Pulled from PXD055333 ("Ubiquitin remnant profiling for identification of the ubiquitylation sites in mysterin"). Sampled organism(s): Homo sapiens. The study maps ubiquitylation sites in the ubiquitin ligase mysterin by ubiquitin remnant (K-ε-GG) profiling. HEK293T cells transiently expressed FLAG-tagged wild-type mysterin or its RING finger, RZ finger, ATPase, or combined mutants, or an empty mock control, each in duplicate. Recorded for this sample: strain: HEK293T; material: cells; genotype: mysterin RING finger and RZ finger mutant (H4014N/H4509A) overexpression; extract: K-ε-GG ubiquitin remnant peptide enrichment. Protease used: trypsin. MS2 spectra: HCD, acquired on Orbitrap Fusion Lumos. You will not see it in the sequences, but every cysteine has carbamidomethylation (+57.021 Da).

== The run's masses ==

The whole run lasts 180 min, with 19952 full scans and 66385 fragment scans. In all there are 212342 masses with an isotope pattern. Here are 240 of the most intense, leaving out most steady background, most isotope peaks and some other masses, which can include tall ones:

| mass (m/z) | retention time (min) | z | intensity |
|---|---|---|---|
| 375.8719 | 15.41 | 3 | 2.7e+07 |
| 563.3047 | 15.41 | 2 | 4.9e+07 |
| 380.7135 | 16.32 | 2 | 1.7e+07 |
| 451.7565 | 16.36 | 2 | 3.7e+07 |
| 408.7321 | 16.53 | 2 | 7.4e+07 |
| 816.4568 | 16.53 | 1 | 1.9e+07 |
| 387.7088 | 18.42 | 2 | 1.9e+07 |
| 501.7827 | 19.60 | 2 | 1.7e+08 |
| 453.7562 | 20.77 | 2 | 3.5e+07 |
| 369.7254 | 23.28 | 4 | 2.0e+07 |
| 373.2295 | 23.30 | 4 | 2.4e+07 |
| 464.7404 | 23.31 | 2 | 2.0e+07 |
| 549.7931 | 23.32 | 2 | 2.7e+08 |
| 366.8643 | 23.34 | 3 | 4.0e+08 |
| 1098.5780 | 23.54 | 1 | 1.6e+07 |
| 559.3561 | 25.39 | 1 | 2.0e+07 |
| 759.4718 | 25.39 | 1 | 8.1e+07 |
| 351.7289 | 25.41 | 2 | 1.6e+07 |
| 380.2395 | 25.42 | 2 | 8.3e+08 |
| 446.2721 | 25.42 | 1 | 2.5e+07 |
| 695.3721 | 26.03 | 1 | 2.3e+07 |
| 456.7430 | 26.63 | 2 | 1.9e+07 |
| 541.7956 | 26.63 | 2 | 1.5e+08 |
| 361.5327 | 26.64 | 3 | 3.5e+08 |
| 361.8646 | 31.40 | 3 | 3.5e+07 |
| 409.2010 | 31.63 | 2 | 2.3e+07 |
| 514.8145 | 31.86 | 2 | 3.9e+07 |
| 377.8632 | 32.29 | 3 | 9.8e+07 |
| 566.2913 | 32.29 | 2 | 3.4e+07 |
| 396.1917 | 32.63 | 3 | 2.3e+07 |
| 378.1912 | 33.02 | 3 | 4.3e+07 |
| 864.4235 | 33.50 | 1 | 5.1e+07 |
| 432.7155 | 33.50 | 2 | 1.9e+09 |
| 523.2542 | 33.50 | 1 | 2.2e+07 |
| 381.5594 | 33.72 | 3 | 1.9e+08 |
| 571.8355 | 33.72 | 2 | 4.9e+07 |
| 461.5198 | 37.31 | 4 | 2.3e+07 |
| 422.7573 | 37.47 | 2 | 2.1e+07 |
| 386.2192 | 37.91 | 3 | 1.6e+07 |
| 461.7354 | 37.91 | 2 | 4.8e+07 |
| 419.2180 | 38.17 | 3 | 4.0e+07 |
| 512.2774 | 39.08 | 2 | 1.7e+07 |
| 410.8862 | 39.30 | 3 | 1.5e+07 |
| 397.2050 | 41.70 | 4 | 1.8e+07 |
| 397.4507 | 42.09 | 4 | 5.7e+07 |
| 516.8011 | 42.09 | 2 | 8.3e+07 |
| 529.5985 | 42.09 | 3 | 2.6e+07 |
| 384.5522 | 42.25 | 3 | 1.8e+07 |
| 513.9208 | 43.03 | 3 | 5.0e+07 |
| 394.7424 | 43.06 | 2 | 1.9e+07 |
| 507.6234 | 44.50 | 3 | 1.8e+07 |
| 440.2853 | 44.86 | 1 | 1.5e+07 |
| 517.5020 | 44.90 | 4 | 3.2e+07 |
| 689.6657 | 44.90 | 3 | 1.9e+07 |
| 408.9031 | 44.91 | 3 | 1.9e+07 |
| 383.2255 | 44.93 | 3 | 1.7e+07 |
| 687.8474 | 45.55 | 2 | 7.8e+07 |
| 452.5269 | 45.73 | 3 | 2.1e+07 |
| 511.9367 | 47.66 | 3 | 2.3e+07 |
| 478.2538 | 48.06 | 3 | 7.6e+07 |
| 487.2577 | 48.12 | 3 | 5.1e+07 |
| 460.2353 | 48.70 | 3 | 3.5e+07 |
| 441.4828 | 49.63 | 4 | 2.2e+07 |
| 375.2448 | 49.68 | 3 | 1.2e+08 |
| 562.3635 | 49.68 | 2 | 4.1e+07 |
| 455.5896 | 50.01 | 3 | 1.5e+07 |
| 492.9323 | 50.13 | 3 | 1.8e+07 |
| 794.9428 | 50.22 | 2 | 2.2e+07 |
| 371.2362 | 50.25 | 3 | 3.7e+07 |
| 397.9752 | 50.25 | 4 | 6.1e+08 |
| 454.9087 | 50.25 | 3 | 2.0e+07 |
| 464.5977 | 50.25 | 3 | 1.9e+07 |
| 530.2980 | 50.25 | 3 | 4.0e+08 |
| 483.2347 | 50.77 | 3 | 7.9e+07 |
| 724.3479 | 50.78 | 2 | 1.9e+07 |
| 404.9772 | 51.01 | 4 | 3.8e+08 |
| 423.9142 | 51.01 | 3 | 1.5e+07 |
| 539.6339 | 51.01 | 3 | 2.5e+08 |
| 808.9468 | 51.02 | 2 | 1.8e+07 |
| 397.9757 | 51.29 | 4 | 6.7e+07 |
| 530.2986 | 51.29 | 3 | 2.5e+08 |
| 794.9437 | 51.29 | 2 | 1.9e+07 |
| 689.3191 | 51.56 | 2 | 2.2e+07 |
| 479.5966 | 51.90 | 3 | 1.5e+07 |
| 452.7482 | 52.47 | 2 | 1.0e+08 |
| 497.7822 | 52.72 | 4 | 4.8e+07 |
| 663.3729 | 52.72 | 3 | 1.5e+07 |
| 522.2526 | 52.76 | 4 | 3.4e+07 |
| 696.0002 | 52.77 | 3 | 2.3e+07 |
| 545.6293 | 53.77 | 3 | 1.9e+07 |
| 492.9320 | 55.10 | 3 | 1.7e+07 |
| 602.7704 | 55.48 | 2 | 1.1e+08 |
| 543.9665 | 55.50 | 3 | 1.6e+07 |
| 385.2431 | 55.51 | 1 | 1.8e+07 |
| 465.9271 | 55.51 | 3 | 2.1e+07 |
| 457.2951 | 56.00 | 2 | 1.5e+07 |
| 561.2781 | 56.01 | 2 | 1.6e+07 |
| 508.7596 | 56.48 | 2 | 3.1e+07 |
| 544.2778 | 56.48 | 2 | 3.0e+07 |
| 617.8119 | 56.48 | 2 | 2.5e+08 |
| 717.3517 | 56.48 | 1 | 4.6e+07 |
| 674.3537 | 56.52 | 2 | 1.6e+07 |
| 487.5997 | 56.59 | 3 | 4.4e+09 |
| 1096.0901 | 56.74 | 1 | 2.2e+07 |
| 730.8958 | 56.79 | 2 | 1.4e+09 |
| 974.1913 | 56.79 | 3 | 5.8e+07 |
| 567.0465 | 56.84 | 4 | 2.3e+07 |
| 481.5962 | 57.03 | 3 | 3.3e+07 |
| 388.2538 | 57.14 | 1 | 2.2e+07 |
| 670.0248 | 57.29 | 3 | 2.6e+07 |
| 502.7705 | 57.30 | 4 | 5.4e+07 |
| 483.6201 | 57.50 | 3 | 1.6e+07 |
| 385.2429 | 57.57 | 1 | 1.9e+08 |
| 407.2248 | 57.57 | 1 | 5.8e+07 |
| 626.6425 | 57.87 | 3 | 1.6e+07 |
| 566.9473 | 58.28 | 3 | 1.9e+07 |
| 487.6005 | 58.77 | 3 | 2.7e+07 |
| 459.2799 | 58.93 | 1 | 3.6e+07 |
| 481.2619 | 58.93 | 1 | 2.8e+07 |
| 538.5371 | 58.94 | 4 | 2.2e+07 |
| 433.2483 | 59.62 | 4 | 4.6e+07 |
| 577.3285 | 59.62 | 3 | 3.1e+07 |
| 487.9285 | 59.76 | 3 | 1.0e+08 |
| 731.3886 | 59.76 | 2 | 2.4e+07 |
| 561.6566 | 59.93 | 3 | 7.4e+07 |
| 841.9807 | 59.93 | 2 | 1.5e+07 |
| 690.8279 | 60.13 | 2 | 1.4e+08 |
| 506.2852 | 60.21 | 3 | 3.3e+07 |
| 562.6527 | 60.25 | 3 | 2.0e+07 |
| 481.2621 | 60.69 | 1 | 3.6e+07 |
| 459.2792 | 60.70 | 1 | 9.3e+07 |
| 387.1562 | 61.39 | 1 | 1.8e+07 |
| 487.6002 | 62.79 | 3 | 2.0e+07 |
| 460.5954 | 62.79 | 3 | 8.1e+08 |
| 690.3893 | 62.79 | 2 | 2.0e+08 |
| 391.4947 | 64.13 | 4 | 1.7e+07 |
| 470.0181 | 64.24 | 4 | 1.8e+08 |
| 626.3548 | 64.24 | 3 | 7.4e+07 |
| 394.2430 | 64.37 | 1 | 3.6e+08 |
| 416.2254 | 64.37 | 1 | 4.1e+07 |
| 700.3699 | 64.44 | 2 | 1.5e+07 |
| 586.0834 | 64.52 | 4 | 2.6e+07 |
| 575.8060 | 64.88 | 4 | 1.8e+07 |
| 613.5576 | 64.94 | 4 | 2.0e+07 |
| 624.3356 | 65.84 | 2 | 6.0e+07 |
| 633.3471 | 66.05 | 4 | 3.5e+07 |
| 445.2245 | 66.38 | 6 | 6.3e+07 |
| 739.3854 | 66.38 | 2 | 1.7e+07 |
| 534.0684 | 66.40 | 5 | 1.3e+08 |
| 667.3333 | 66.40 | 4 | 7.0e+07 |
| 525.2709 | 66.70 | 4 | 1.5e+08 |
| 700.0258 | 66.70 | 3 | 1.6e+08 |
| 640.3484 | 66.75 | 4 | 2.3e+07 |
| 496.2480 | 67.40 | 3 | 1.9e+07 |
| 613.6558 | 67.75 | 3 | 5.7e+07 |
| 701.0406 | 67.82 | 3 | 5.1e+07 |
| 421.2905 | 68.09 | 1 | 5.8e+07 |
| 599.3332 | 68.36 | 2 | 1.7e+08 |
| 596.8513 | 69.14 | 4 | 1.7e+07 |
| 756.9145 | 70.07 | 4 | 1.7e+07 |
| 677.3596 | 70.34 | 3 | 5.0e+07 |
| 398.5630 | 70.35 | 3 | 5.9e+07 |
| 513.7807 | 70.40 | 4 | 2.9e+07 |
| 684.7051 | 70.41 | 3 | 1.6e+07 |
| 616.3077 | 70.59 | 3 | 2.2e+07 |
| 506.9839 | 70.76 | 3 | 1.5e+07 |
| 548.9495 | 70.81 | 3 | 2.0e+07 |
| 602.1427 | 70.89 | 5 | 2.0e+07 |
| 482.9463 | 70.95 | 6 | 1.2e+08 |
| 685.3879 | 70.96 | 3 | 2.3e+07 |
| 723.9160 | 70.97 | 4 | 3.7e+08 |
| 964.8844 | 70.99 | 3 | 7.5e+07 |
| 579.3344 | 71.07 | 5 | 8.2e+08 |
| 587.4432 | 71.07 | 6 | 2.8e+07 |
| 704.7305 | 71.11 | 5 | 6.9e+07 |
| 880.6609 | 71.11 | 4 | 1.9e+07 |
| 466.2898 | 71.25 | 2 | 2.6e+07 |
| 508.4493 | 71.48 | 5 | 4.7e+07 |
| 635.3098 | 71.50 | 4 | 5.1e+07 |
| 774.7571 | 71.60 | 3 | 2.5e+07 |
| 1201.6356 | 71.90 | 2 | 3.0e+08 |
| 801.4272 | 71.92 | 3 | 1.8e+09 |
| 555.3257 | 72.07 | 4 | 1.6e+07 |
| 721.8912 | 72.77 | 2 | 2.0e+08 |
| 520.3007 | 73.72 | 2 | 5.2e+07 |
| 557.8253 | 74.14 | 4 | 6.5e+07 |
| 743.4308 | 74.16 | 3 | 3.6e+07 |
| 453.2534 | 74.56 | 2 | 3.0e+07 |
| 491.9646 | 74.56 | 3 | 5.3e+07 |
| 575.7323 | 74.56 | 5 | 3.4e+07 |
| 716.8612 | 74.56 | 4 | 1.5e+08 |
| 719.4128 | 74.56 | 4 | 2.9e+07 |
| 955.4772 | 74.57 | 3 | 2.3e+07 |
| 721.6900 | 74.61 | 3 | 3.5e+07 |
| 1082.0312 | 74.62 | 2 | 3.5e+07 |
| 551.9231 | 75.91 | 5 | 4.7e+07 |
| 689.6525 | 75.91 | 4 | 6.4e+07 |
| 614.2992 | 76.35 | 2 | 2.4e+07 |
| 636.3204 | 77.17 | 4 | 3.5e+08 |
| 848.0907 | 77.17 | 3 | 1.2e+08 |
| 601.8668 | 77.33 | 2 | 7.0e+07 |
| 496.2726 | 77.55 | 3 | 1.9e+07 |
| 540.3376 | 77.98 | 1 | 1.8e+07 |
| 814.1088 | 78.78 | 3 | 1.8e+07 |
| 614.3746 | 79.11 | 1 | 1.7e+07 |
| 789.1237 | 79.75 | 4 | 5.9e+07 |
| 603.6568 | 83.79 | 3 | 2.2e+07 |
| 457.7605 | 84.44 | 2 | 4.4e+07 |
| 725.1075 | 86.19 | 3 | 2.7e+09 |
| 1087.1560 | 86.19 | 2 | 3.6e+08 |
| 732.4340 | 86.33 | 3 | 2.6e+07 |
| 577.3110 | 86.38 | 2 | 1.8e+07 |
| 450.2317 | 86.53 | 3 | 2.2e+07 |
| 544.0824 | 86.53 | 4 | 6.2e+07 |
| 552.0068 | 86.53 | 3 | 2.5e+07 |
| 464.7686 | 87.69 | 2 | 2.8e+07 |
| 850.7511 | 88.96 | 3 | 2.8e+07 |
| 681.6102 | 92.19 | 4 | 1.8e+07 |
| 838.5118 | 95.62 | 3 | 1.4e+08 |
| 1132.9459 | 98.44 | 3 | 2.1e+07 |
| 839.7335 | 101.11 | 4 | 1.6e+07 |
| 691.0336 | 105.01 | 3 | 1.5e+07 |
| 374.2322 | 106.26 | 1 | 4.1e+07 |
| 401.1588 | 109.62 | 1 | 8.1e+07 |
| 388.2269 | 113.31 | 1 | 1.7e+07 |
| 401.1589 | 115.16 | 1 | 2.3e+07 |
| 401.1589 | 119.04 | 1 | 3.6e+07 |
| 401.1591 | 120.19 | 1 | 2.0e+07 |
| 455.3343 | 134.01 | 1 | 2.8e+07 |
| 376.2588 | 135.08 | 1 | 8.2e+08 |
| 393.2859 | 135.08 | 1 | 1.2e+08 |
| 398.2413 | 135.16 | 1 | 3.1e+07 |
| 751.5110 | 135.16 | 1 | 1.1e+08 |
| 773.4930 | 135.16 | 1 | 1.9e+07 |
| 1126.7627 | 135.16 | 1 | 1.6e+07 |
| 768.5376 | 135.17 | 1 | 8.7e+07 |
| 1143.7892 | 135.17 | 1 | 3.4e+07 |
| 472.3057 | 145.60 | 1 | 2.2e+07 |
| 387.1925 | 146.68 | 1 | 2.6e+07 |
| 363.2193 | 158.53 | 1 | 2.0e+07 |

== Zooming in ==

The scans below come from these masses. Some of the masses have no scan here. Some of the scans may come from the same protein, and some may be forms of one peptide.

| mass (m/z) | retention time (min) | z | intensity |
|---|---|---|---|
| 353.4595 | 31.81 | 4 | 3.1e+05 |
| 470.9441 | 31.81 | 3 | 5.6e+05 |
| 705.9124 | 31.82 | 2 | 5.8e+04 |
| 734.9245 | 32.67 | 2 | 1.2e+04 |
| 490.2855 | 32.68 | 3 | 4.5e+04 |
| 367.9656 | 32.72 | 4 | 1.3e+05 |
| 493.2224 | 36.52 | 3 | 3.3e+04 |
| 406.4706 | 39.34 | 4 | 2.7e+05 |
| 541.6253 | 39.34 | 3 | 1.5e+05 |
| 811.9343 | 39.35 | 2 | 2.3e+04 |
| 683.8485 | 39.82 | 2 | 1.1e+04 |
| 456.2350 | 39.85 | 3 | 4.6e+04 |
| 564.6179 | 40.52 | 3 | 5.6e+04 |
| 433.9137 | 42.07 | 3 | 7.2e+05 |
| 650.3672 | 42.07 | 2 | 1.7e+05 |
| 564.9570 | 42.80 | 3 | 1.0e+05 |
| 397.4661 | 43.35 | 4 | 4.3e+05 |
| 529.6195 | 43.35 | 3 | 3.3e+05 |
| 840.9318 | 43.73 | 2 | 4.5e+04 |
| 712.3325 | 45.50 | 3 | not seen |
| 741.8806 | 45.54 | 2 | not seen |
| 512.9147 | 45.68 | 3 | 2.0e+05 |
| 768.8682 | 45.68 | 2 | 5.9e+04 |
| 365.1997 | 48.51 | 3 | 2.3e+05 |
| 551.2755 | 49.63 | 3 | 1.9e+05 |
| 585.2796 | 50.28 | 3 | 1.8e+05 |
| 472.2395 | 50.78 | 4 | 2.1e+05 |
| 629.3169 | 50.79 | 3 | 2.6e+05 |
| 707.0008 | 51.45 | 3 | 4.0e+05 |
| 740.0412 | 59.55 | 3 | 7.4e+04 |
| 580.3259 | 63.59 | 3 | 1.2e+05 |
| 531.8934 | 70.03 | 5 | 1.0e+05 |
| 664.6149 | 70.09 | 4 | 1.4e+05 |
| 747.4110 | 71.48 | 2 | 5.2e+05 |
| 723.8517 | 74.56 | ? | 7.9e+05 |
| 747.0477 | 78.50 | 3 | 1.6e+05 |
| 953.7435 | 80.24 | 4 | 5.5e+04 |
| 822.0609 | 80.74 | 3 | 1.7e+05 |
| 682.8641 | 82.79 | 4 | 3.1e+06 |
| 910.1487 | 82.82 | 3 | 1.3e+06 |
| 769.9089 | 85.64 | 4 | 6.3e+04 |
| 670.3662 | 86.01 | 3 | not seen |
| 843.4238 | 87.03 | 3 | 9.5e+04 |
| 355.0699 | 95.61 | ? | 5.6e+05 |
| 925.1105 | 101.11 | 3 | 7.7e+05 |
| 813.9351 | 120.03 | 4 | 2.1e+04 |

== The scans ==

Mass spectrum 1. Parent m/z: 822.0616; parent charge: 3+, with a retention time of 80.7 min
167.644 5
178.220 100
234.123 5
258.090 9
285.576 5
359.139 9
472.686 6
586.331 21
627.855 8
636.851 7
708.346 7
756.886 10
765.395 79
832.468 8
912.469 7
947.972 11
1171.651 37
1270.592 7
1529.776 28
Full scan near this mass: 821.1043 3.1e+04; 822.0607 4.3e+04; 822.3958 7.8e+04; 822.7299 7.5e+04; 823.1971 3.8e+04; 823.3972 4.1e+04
Peptide candidates:
  GDLNDCFIPCTPK[GG]GCLELIK: about even
Source protein: C-1-tetrahydrofolate synthase, cytoplasmic (MTHFD1, P11586), if the peptide is right
Fragment assignments: 765.40 = y12 2+, 1171.65 = y9, 1529.78 = y12, 586.33 = y9 2+, 756.89 = y12-NH3 2+, 359.14 = int(PCT), 258.09 = int(PC), 627.86 = y10-H2O 2+, 832.47 = y7, 708.35 = y11-NH3 2+, 636.85 = y10 2+

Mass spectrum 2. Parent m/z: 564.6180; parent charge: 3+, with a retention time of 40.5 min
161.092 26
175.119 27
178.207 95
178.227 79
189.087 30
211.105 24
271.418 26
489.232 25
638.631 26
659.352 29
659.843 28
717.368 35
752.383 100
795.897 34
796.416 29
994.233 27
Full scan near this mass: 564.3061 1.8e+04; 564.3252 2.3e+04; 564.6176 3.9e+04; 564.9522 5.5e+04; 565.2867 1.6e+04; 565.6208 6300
Peptide candidates:
  TSADGNEK[GG]KIEMVR: about even
  TSADGNEKK[GG]IEMVR: less likely
The site of the modification is ambiguous.
Source protein: 14-3-3 protein gamma (YWHAG, P61981)
Fragment assignments (top candidate): 752.38 = y12 2+, 795.90 = y13 2+, 189.09 = b2, 659.35 = y10 2+, 175.12 = y1, 161.09 = a2

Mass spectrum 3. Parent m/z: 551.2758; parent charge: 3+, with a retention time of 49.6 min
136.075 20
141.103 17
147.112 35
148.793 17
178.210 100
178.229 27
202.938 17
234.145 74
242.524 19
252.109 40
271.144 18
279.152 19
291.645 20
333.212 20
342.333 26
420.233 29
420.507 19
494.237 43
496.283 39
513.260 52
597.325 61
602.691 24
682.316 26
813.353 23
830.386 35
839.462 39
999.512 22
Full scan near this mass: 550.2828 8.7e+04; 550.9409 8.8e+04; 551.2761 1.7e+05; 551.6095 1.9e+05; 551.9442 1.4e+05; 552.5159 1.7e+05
Peptide candidates:
  HNLESTMK[GG]TYVSK: almost certain
Source protein: E3 ubiquitin-protein ligase DZIP3 (DZIP3, Q86Y13)
Fragment assignments: 234.15 = y2, 597.33 = y5, 494.24 = b4, 252.11 = b2, 839.46 = y6, 496.28 = y4, 147.11 = y1, 420.23 = y6 2+, 682.32 = b6, 813.35 = b7, 136.08 = immonium Y, 333.21 = y3

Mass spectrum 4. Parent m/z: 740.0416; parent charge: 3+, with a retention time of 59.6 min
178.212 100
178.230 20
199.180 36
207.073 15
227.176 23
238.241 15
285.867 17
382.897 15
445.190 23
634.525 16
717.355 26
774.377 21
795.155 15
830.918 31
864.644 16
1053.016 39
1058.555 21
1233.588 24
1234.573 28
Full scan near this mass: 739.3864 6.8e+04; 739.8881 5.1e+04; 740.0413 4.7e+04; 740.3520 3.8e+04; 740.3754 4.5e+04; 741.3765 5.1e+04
Peptide candidates:
  ISDEILSDTIGEKKEPSDK[GG]: less likely
  ISDEILSDTIGEK[GG]KEPSDK: less likely
  ISDEILSDTIGEKK[GG]EPSDK: less likely
The site of the modification is ambiguous.
Source protein: Transmembrane protein 184C (TMEM184C, Q9NVA4), if the peptide is right
Fragment assignments (top candidate): 1053.02 = y18 2+, 830.92 = y14 2+, 445.19 = b4, 774.38 = y13 2+

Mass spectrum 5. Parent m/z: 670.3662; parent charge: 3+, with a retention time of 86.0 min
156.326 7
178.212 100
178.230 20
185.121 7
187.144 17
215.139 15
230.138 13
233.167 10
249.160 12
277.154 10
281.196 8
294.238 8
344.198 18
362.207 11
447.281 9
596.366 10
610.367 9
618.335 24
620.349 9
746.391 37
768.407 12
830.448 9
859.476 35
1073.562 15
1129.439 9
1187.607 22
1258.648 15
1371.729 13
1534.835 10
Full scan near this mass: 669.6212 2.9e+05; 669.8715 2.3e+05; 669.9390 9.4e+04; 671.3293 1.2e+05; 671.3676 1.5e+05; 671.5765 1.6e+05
Peptide candidates:
  LTFLYLANDVIQNSK[GG]R: almost certain
Source protein: Regulation of nuclear pre-mRNA domain-containing protein 1B (RPRD1B, Q9NQG5) (or a close relative)
Fragment assignments: 746.39 = y5, 859.48 = y6, 618.34 = y4, 1187.61 = y9, 344.20 = b3-H2O, 187.14 = a2, 215.14 = b2, 1073.56 = y8, 1258.65 = y10, 1371.73 = y11, 249.16 = int(LY-CO), 362.21 = b3, 277.15 = int(LY), 620.35 = b5-H2O

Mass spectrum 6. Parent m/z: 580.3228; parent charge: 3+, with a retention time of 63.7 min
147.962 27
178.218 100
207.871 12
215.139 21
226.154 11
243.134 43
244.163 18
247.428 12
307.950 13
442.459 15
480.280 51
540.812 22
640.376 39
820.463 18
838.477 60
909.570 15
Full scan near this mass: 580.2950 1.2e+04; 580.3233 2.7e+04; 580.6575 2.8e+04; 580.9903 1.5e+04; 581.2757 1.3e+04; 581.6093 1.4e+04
Peptide candidates:
  LEVSMVK[GG]PTPGLTPR: highly likely
Source protein: Borealin (CDCA8, Q53HL2)
Fragment assignments: 838.48 = y8, 243.13 = b2, 640.38 = y6, 540.81 = y9 2+, 215.14 = a2, 820.46 = y8-H2O

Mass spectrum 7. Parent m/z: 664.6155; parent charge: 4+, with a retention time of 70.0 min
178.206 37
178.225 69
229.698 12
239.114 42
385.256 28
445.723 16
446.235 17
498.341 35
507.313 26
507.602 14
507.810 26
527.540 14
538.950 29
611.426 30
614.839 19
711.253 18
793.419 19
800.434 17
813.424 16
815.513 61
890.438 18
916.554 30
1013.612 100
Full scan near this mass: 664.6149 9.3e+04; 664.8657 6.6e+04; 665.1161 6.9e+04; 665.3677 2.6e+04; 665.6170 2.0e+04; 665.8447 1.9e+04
Peptide candidates:
  THLSLSHNPEQK[GG]GVPTGFILPIR: highly likely
Source protein: C-1-tetrahydrofolate synthase, cytoplasmic (MTHFD1, P11586)
Fragment assignments: 1013.61 = y9, 815.51 = y7, 239.11 = b2, 498.34 = y4, 611.43 = y5, 916.55 = y8, 385.26 = y3, 507.81 = y9 2+ isotope, 507.31 = y9 2+, 890.44 = b8, 445.72 = b8 2+

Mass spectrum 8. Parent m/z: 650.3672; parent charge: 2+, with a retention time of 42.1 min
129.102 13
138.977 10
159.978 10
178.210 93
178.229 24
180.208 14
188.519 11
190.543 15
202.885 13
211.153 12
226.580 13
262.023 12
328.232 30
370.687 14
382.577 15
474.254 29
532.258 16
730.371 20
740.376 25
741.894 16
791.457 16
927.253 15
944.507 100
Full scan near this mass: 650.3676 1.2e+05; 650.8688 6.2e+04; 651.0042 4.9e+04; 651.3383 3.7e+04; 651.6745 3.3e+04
Peptide candidates:
  K[GG]ITIGQAPTEK: highly likely
Source protein: C-1-tetrahydrofolate synthase, cytoplasmic (MTHFD1, P11586)
Fragment assignments: 944.51 = y9, 328.23 = a2, 474.25 = y4, 730.37 = y7, 129.10 = y1-H2O

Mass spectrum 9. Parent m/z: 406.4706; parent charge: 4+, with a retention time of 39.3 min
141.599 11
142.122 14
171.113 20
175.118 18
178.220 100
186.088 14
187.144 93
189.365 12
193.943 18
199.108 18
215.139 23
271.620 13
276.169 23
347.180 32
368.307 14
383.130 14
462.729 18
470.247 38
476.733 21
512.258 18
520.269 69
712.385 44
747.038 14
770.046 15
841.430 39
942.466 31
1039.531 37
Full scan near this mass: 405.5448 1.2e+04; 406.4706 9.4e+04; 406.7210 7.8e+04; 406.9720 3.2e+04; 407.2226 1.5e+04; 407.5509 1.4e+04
Peptide candidates:
  ITIGQAPTEK[GG]GHTR: almost certain
Source protein: C-1-tetrahydrofolate synthase, cytoplasmic (MTHFD1, P11586)
Fragment assignments: 187.14 = a2, 520.27 = y8 2+, 712.39 = y5, 841.43 = y6, 470.25 = y4, 1039.53 = y8, 347.18 = y8 3+, 942.47 = y7, 215.14 = b2, 276.17 = y2, 171.11 = int(IG), 199.11 = int(PT), 462.73 = y7-H2O 2+, 175.12 = y1, 186.09 = int(GQ)

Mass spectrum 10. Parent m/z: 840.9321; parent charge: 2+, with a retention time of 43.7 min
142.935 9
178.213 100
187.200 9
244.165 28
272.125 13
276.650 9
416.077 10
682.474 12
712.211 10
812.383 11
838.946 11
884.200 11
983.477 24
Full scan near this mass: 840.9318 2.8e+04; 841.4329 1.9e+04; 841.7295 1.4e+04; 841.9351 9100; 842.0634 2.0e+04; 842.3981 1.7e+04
Peptide candidates:
  AAELAK[GG]GQGPGEVDPK: about even
Source protein: NADH dehydrogenase [ubiquinone] 1 beta subcomplex subunit 7 (NDUFB7, P17568), if the peptide is right
Fragment assignments: 244.17 = y2, 983.48 = y10, 272.13 = b3

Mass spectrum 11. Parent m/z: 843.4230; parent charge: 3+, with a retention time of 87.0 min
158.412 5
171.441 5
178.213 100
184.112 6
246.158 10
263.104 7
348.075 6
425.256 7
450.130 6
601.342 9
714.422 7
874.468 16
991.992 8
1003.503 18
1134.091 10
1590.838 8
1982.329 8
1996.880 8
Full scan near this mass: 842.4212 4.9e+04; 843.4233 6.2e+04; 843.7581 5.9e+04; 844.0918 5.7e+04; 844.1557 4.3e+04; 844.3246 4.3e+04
Peptide candidates:
  DFGLLHLEQTEK[GG]ECLNQLAR: highly likely
Source protein: E3 ubiquitin-protein ligase DZIP3 (DZIP3, Q86Y13)
Fragment assignments: 1003.50 = y8, 874.47 = y7, 246.16 = y2, 601.34 = y5, 991.99 = y15 2+, 714.42 = y6, 263.10 = b2

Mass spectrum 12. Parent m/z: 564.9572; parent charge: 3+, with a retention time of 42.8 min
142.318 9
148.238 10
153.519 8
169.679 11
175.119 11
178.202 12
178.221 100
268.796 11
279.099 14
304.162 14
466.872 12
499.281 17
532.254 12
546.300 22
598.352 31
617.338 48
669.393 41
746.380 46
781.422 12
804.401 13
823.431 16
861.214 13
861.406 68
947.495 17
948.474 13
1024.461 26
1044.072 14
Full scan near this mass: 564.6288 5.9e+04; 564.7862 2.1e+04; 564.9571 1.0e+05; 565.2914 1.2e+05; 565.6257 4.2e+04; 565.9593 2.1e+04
Peptide candidates:
  KVVGDVAYDEAK[GG]ER: almost certain
Source protein: C-1-tetrahydrofolate synthase, cytoplasmic (MTHFD1, P11586)
Fragment assignments: 861.41 = y6, 617.34 = y4, 746.38 = y5, 669.39 = b7, 598.35 = b6, 1024.46 = y7, 546.30 = y3, 499.28 = b5, 947.50 = b9, 304.16 = y2, 279.10 = int(YD), 175.12 = y1

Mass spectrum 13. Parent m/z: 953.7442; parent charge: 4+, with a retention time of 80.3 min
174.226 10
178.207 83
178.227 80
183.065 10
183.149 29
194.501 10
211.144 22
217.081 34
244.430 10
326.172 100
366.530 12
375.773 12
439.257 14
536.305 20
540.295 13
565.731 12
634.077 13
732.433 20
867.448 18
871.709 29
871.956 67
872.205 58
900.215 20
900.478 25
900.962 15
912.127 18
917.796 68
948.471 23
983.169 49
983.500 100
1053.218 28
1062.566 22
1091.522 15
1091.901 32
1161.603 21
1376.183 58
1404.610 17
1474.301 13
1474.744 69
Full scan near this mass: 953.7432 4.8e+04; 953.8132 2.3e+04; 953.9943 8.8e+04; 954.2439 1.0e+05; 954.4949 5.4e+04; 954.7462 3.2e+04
Peptide candidates:
  SELPLDPLPVPTEEGNPLLK[GG]HYRGPAGDATVASEK: more likely than not
  SELPLDPLPVPTEEGNPLLKHYRGPAGDATVASEK[GG]: less likely
The site of the modification is ambiguous.
Source protein: Neutral amino acid transporter B(0) (SLC1A5, Q15758)
Fragment assignments (top candidate): 326.17 = int(PLD), 983.50 = y27 3+ isotope, 917.80 = y25 3+, 1376.18 = y25 2+, 983.17 = y27 3+, 217.08 = b2, 1053.22 = y29 3+, 948.47 = y10, 1062.57 = y19 2+, 1161.60 = y32 3+, 536.31 = int(PLDPL), 900.96 = y16 2+, 439.26 = int(LPLD), 540.30 = b5

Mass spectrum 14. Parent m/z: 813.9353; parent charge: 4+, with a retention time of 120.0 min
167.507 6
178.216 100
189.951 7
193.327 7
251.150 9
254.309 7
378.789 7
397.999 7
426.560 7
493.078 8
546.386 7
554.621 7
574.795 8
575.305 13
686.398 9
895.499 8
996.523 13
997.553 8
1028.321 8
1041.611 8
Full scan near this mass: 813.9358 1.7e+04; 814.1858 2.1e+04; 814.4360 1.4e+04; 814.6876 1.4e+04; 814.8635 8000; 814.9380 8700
Peptide candidates:
  IHFHTLVYHILATVDGHWANQLAAVAAGAR: about even
Source protein: ADP-dependent glucokinase (ADPGK, Q9BRR6), if the peptide is right
Fragment assignments: 996.52 = y20 2+, 251.15 = b2, 686.40 = y8, 574.80 = b9 2+

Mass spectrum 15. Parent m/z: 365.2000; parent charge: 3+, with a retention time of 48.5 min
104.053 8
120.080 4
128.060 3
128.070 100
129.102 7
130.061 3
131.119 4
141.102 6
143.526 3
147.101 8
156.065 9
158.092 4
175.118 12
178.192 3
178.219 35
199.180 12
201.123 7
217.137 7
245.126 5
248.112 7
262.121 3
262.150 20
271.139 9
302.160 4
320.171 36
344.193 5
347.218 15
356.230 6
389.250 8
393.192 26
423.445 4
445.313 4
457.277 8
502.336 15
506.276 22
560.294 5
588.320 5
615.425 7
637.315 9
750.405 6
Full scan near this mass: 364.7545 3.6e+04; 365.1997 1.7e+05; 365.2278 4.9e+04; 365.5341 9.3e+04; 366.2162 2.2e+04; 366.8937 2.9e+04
Peptide candidates:
  TK[GG]LMLMSR: almost certain
Source protein: RNA-binding protein FXR1 (FXR1, P51114)
Fragment assignments: 393.19 = y3, 506.28 = y4, 262.15 = y2, 175.12 = y1, 637.32 = y5, 104.05 = immonium M, 457.28 = b3, 750.41 = y6, 588.32 = b4, 245.13 = y2-NH3, 344.19 = b2, 158.09 = y1-NH3

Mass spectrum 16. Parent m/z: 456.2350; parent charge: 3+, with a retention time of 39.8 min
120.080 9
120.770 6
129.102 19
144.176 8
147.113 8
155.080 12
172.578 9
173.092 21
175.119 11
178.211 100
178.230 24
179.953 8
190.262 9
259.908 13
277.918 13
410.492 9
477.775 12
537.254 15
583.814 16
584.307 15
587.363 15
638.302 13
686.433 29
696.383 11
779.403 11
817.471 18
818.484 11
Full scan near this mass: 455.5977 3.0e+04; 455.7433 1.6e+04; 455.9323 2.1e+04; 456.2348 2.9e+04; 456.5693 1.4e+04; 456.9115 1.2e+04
Peptide candidates:
  AEPDHMVLGK[GG]R: almost certain
Source protein: Isoleucine--tRNA ligase, cytoplasmic (IARS1, P41252)
Fragment assignments: 686.43 = y5, 173.09 = a2, 817.47 = y6, 583.81 = y9 2+, 587.36 = y4, 477.78 = y7 2+, 175.12 = y1

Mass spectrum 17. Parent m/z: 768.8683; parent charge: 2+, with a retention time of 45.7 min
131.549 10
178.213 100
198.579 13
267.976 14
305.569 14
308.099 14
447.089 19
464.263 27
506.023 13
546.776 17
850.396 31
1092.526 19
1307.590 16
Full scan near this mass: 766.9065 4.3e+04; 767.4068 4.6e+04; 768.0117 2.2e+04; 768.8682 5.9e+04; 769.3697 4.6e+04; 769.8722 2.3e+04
Peptide candidates:
  EVTDK[GG]EQEFAAR: highly likely
Source protein: Band 4.1-like protein 3 (EPB41L3, Q9Y2J2)
Fragment assignments: 850.40 = y7, 464.26 = y4, 1092.53 = y8, 546.78 = y8 2+

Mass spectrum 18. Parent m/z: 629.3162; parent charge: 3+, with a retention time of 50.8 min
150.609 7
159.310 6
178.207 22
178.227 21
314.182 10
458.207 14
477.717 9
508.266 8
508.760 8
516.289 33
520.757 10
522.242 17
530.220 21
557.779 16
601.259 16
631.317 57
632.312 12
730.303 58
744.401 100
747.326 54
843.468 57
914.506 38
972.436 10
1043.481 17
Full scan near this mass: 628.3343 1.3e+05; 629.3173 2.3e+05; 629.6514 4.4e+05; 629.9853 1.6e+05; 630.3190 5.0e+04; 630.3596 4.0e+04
Peptide candidates:
  REEDAEK[GG]AVIDLNNR: almost certain
Source protein: Splicing factor U2AF 35 kDa subunit (U2AF1, Q01081)
Fragment assignments: 744.40 = y6, 730.30 = b6, 843.47 = y7, 631.32 = y5, 914.51 = y8, 516.29 = y4, 530.22 = b4, 522.24 = b8 2+, 1043.48 = b8, 601.26 = b5, 972.44 = b7, 314.18 = int(K[GG]A), 477.72 = b7-H2O 2+

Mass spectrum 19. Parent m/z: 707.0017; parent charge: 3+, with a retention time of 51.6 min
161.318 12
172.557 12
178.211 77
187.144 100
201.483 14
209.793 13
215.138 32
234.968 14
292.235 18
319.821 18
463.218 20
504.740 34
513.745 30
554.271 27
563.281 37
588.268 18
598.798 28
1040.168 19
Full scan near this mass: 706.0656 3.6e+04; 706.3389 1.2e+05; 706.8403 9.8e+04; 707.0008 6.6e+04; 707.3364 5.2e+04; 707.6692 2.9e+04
Peptide candidates:
  HYRGPAGDATVASEK[GG]ESVM: about even
Source protein: Neutral amino acid transporter B(0) (SLC1A5, Q15758), if the peptide is right
Fragment assignments: 563.28 = b11 2+, 504.74 = b10-H2O 2+, 513.75 = b10 2+, 598.80 = b12 2+, 554.27 = b11-H2O 2+, 463.22 = b9 2+

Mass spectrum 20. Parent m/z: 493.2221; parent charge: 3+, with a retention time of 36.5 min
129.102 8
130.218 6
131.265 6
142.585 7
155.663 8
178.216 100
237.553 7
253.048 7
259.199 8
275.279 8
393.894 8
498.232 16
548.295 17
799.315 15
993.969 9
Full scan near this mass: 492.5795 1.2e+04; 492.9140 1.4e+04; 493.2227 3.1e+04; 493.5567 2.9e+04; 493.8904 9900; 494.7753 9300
Peptide candidates:
  RDPEEDGMMK[GG]R: highly likely
Source protein: Cohesin subunit SA-2 (STAG2, Q8N3U4)
Fragment assignments: 548.30 = y3, 498.23 = b4, 799.32 = b7

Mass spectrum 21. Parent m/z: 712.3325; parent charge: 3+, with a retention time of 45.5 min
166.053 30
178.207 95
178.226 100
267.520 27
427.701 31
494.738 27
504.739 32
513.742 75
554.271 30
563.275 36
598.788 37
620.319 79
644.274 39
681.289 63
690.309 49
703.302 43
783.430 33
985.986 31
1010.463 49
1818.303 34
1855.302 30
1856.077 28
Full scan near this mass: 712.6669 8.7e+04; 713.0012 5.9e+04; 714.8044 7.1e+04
Peptide candidates:
  HYRGPAGDATVASEK[GG]ESVM[Oxidation]: highly likely
Source protein: Neutral amino acid transporter B(0) (SLC1A5, Q15758)
Fragment assignments: 513.74 = b10 2+, 1010.46 = y8, 690.31 = y12-NH3 2+, 598.79 = b12 2+, 563.28 = b11 2+, 504.74 = b10-H2O 2+, 427.70 = b8 2+, 166.05 = y1, 554.27 = b11-H2O 2+

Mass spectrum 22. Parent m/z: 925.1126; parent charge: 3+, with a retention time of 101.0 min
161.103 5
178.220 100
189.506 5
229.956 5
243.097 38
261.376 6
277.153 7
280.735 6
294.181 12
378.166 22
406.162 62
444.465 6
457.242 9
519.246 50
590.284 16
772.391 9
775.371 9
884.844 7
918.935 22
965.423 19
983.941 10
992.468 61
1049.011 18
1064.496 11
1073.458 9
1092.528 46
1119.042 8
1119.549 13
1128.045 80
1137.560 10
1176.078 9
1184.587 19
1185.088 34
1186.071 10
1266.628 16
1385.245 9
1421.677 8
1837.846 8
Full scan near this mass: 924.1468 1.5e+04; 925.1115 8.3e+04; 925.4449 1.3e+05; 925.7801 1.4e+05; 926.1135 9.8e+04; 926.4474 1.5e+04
Peptide candidates:
  [Acetyl]-AEYLASIFGTEKDK[GG]VNCSFYFK: about even
  [Acetyl]-AEYLASIFGTEK[GG]DKVNCSFYFK: about even
The site of the modification is ambiguous.
Source protein: Splicing factor U2AF 35 kDa subunit (U2AF1, Q01081) (or a close relative)
Fragment assignments (top candidate): 1128.05 = y18 2+, 406.16 = b3, 992.47 = y15 2+, 519.25 = b4, 1092.53 = y17 2+, 243.10 = b2, 1185.09 = y19 2+ isotope, 378.17 = a3, 918.94 = y14 2+, 965.42 = y7, 1184.59 = y19 2+, 1049.01 = y16 2+, 590.28 = b5, 1119.55 = y18-H2O 2+ isotope, 294.18 = y2, 1064.50 = y8, 457.24 = y3, 1176.08 = y19-NH3 2+, 772.39 = b7-H2O, 775.37 = y11 2+, 1119.04 = y18-H2O 2+, 277.15 = y2-NH3

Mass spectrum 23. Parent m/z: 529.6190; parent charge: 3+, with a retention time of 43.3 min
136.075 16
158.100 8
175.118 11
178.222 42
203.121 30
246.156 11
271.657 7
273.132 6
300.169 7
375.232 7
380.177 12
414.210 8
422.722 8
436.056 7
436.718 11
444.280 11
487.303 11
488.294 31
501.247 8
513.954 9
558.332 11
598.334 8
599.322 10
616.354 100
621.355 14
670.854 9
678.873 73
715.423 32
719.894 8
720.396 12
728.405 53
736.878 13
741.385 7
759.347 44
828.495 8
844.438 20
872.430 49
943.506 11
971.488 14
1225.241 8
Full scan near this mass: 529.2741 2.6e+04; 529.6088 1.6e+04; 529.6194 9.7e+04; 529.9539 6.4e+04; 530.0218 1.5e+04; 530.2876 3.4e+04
Peptide candidates:
  MVDREQLVQK[GG]AR: almost certain
Source protein: 14-3-3 protein gamma (YWHAG, P61981)
Fragment assignments: 616.35 = y4, 678.87 = y10 2+, 728.41 = y11 2+, 872.43 = b7, 759.35 = b6, 715.42 = y5, 488.29 = y3, 203.12 = a2, 844.44 = a7, 971.49 = b8, 621.36 = y9 2+, 380.18 = b6 2+, 720.40 = y11-NH3 2+ isotope, 436.72 = b7 2+, 246.16 = y2, 175.12 = y1, 943.51 = a8, 599.32 = y4-NH3, 828.50 = y6, 414.21 = int(REQ), 719.89 = y11-NH3 2+, 300.17 = y4-NH3 2+

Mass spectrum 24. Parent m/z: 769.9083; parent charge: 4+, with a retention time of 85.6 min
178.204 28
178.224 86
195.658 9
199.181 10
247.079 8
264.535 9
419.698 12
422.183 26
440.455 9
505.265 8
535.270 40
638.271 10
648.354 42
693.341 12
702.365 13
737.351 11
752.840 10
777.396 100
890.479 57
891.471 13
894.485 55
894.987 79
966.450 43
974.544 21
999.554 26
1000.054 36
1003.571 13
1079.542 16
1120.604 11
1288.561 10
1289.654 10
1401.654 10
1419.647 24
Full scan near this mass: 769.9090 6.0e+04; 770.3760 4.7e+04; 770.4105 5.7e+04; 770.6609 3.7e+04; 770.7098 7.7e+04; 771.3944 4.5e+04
Peptide candidates:
  MHGGGPTVTAGLPLPK[GG]AYIQENLELVEK: less likely
  MHGGGPTVTAGLPLPKAYIQENLELVEK[GG]: less likely
The site of the modification is ambiguous.
Source protein: C-1-tetrahydrofolate synthase, cytoplasmic (MTHFD1, P11586), if the peptide is right
Fragment assignments (top candidate): 894.99 = y14 2+ isotope, 894.49 = y14 2+, 966.45 = b11, 1000.05 = y16 2+ isotope, 999.55 = y16 2+, 1079.54 = b12, 419.70 = b9 2+, 737.35 = b8, 1289.65 = b14, 638.27 = b7

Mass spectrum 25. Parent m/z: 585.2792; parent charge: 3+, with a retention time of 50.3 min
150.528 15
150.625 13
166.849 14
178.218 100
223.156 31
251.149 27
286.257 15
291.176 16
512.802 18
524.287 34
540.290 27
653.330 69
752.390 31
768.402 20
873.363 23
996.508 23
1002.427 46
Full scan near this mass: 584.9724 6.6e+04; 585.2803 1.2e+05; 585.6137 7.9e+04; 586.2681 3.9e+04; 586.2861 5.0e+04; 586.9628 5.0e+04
Peptide candidates:
  K[GG]EISEGDEVEVYSR: about even
Source protein: RNA-binding protein FXR1 (FXR1, P51114), if the peptide is right
Fragment assignments: 653.33 = y5, 1002.43 = b8, 524.29 = y4, 752.39 = y6

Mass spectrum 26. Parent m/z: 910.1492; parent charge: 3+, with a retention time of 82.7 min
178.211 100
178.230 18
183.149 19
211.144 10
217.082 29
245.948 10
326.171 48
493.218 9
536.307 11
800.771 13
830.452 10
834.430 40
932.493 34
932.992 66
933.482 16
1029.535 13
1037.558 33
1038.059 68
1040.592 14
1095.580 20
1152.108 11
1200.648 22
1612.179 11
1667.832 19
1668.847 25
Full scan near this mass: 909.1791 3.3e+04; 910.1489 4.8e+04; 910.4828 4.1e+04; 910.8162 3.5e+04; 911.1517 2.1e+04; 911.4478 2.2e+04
Peptide candidates:
  SELPLDPLPVPTEEGNPLLK[GG]HYR: highly likely
Source protein: Neutral amino acid transporter B(0) (SLC1A5, Q15758)
Fragment assignments: 1038.06 = y17 2+ isotope, 932.99 = y15 2+ isotope, 326.17 = int(PLD), 834.43 = y13 2+, 932.49 = y15 2+, 1037.56 = y17 2+, 217.08 = b2, 1668.85 = y13 isotope, 1667.83 = y13, 1040.59 = y7, 536.31 = int(PLDPL), 830.45 = y5

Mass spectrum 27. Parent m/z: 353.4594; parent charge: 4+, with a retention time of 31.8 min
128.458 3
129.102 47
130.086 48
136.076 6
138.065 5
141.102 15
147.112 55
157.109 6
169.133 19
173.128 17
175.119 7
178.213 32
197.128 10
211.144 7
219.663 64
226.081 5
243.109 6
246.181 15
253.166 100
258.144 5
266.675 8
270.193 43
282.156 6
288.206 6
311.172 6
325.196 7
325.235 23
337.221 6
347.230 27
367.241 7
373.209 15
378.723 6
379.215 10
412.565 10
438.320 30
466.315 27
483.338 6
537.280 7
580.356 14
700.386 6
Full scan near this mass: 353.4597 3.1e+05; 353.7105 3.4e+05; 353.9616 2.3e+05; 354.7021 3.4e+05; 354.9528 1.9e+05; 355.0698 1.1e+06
Peptide candidates:
  LRPVNQNK[GG]TVK: almost certain
Source protein: RNA-binding protein FXR1 (FXR1, P51114)
Fragment assignments: 253.17 = b2-NH3, 147.11 = y1, 130.09 = y1-NH3, 129.10 = y1-H2O, 270.19 = b2, 438.32 = a4, 347.23 = y3, 466.32 = b4, 246.18 = y2, 580.36 = b5, 197.13 = y4 3+, 175.12 = b3-H2O 2+, 367.24 = b3, 243.11 = int(NQ), 311.17 = int(PVN)

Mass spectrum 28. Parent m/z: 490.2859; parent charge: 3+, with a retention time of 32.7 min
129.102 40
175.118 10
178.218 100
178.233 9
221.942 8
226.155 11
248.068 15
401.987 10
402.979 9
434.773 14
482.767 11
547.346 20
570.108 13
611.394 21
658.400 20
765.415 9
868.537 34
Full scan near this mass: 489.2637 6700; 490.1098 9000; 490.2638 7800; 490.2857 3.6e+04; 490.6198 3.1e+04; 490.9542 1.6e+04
Peptide candidates:
  SCKPKPIGK[GG]LAR: highly likely
Source protein: C-1-tetrahydrofolate synthase, cytoplasmic (MTHFD1, P11586)
Fragment assignments: 868.54 = y7, 611.39 = y10 2+, 658.40 = y5, 547.35 = y9 2+, 248.07 = b2, 434.77 = y7 2+, 175.12 = y1

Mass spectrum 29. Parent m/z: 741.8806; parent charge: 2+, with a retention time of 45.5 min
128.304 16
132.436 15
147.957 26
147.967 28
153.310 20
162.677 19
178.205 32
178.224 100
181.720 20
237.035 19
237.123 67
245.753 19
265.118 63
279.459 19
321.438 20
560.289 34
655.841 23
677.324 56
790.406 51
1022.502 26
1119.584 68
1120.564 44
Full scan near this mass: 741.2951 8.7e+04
Peptide candidates:
  TYVSK[GG]LNAETSR: highly likely
Source protein: E3 ubiquitin-protein ligase DZIP3 (DZIP3, Q86Y13)
Fragment assignments: 1119.58 = y9, 237.12 = a2, 265.12 = b2, 677.32 = y6, 790.41 = y7, 1120.56 = b9, 560.29 = y9 2+

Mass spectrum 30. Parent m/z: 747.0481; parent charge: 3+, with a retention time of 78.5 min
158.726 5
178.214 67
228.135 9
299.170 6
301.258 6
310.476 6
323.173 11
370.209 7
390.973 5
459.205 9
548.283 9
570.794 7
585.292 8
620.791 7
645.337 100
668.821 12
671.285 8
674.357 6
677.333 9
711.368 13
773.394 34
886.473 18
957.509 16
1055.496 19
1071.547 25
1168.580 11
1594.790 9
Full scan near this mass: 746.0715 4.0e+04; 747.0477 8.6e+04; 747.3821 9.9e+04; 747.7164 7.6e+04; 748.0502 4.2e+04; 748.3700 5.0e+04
Peptide candidates:
  [Acetyl]-MERPDK[GG]AALNALQPPEFR: almost certain
Source protein: Vacuolar ATPase assembly integral membrane protein VMA21 (VMA21, Q3ZAQ7)
Fragment assignments: 645.34 = y5, 773.39 = y6, 1071.55 = y9, 1055.50 = b8, 886.47 = y7, 957.51 = y8, 668.82 = b11-NH3 2+, 323.17 = y5 2+, 1168.58 = b9, 677.33 = b11 2+, 228.14 = int(LN), 459.21 = b3, 1594.79 = b13, 548.28 = y4, 671.29 = b5, 370.21 = int(AALN), 299.17 = int(ALN)

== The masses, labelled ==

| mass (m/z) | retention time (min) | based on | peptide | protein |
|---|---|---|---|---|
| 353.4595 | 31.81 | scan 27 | LRPVNQNK[GG]TVK | FXR1 |
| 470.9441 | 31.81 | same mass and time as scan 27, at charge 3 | LRPVNQNK[GG]TVK | FXR1 |
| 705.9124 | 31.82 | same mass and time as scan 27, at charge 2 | LRPVNQNK[GG]TVK | FXR1 |
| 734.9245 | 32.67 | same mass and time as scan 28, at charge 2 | SCKPKPIGK[GG]LAR | MTHFD1 |
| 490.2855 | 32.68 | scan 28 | SCKPKPIGK[GG]LAR | MTHFD1 |
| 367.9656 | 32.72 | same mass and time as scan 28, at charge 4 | SCKPKPIGK[GG]LAR | MTHFD1 |
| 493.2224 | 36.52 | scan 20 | RDPEEDGMMK[GG]R | STAG2 |
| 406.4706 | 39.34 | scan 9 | ITIGQAPTEK[GG]GHTR | MTHFD1 |
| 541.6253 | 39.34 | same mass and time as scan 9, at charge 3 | ITIGQAPTEK[GG]GHTR | MTHFD1 |
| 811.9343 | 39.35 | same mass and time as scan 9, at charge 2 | ITIGQAPTEK[GG]GHTR | MTHFD1 |
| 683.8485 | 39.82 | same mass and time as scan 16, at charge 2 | AEPDHMVLGK[GG]R | IARS1 |
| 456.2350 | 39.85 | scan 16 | AEPDHMVLGK[GG]R | IARS1 |
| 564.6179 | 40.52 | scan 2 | TSADGNEK[GG]KIEMVR (site uncertain) | YWHAG |
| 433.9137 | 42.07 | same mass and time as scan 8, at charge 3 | K[GG]ITIGQAPTEK | MTHFD1 |
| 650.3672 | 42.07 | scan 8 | K[GG]ITIGQAPTEK | MTHFD1 |
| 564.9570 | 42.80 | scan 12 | KVVGDVAYDEAK[GG]ER | MTHFD1 |
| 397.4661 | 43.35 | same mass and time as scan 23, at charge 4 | MVDREQLVQK[GG]AR | YWHAG |
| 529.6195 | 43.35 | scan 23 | MVDREQLVQK[GG]AR | YWHAG |
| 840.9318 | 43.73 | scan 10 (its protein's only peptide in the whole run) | AAELAK[GG]GQGPGEVDPK (uncertain) | NDUFB7, if the peptide is right (rests on one peptide) |
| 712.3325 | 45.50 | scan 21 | HYRGPAGDATVASEK[GG]ESVM[Oxidation] | SLC1A5 |
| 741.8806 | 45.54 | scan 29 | TYVSK[GG]LNAETSR | DZIP3 |
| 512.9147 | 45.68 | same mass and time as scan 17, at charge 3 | EVTDK[GG]EQEFAAR | EPB41L3 |
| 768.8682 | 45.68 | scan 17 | EVTDK[GG]EQEFAAR | EPB41L3 |
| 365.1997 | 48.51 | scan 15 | TK[GG]LMLMSR | FXR1 |
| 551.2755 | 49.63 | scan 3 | HNLESTMK[GG]TYVSK | DZIP3 |
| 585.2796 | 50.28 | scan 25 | K[GG]EISEGDEVEVYSR (uncertain) | FXR1, if the peptide is right |
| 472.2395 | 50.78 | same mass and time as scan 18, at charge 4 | REEDAEK[GG]AVIDLNNR | U2AF1 |
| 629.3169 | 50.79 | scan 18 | REEDAEK[GG]AVIDLNNR | U2AF1 |
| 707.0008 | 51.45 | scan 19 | HYRGPAGDATVASEK[GG]ESVM (uncertain) | SLC1A5, if the peptide is right |
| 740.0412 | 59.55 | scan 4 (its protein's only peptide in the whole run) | ISDEILSDTIGEKKEPSDK[GG] (only a guess) | TMEM184C, if the peptide is right (rests on one peptide) |
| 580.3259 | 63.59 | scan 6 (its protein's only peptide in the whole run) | LEVSMVK[GG]PTPGLTPR | CDCA8 (rests on one peptide) |
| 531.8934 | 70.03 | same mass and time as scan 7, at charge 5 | THLSLSHNPEQK[GG]GVPTGFILPIR | MTHFD1 |
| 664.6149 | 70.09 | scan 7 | THLSLSHNPEQK[GG]GVPTGFILPIR | MTHFD1 |
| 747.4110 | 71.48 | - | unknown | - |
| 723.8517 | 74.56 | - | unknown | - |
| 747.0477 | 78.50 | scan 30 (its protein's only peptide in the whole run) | [Acetyl]-MERPDK[GG]AALNALQPPEFR | VMA21 (rests on one peptide) |
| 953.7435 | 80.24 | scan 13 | SELPLDPLPVPTEEGNPLLK[GG]HYRGPAGDATVASEK (site uncertain) | SLC1A5 |
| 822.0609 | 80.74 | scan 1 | GDLNDCFIPCTPK[GG]GCLELIK (uncertain) | MTHFD1, if the peptide is right |
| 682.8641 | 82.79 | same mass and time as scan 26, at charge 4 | SELPLDPLPVPTEEGNPLLK[GG]HYR | SLC1A5 |
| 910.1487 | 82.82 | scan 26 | SELPLDPLPVPTEEGNPLLK[GG]HYR | SLC1A5 |
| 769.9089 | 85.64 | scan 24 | MHGGGPTVTAGLPLPK[GG]AYIQENLELVEK (only a guess) | MTHFD1, if the peptide is right |
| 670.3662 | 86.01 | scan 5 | LTFLYLANDVIQNSK[GG]R | RPRD1B (or a close relative) |
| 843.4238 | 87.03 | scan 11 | DFGLLHLEQTEK[GG]ECLNQLAR | DZIP3 |
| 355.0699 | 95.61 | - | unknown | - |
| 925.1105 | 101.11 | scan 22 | [Acetyl]-AEYLASIFGTEKDK[GG]VNCSFYFK (site uncertain) | U2AF1 (or a close relative) |
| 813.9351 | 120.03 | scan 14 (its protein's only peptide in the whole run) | IHFHTLVYHILATVDGHWANQLAAVAAGAR (uncertain) | ADPGK, if the peptide is right (rests on one peptide) |

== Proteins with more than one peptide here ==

- Scans 2 and 23: 2 peptides of 14-3-3 protein gamma (YWHAG, P61981). These scans cover residues 1-12 and 70-83 of its 247 residues.
- Scans 3, 11 and 29: 3 peptides of E3 ubiquitin-protein ligase DZIP3 (DZIP3, Q86Y13). These scans cover residues 839-858 and 872-891 of its 1208 residues.
- Scans 7, 8, 9, 12 and 28: 5 peptides of C-1-tetrahydrofolate synthase, cytoplasmic (MTHFD1, P11586). These scans cover residues 251-264, 325-336, 543-557 and 867-889 of its 935 residues. Scans 1 and 24 may belong here too.
- Scans 13, 21 and 26: 3 peptides of Neutral amino acid transporter B(0) (SLC1A5, Q15758). These scans cover residues 503-541 of its 541 residues. Scan 19 may belong here too.
- Scans 15 and 27: 2 peptides of RNA-binding protein FXR1 (FXR1, P51114). These scans cover residues 112-122 and 194-201 of its 621 residues. Scan 25 may belong here too.
- Scans 18 and 22: 2 peptides of Splicing factor U2AF 35 kDa subunit (U2AF1, Q01081). These scans cover residues 2-23 and 119-133 of its 240 residues. 1 of the peptides could also come from a close relative.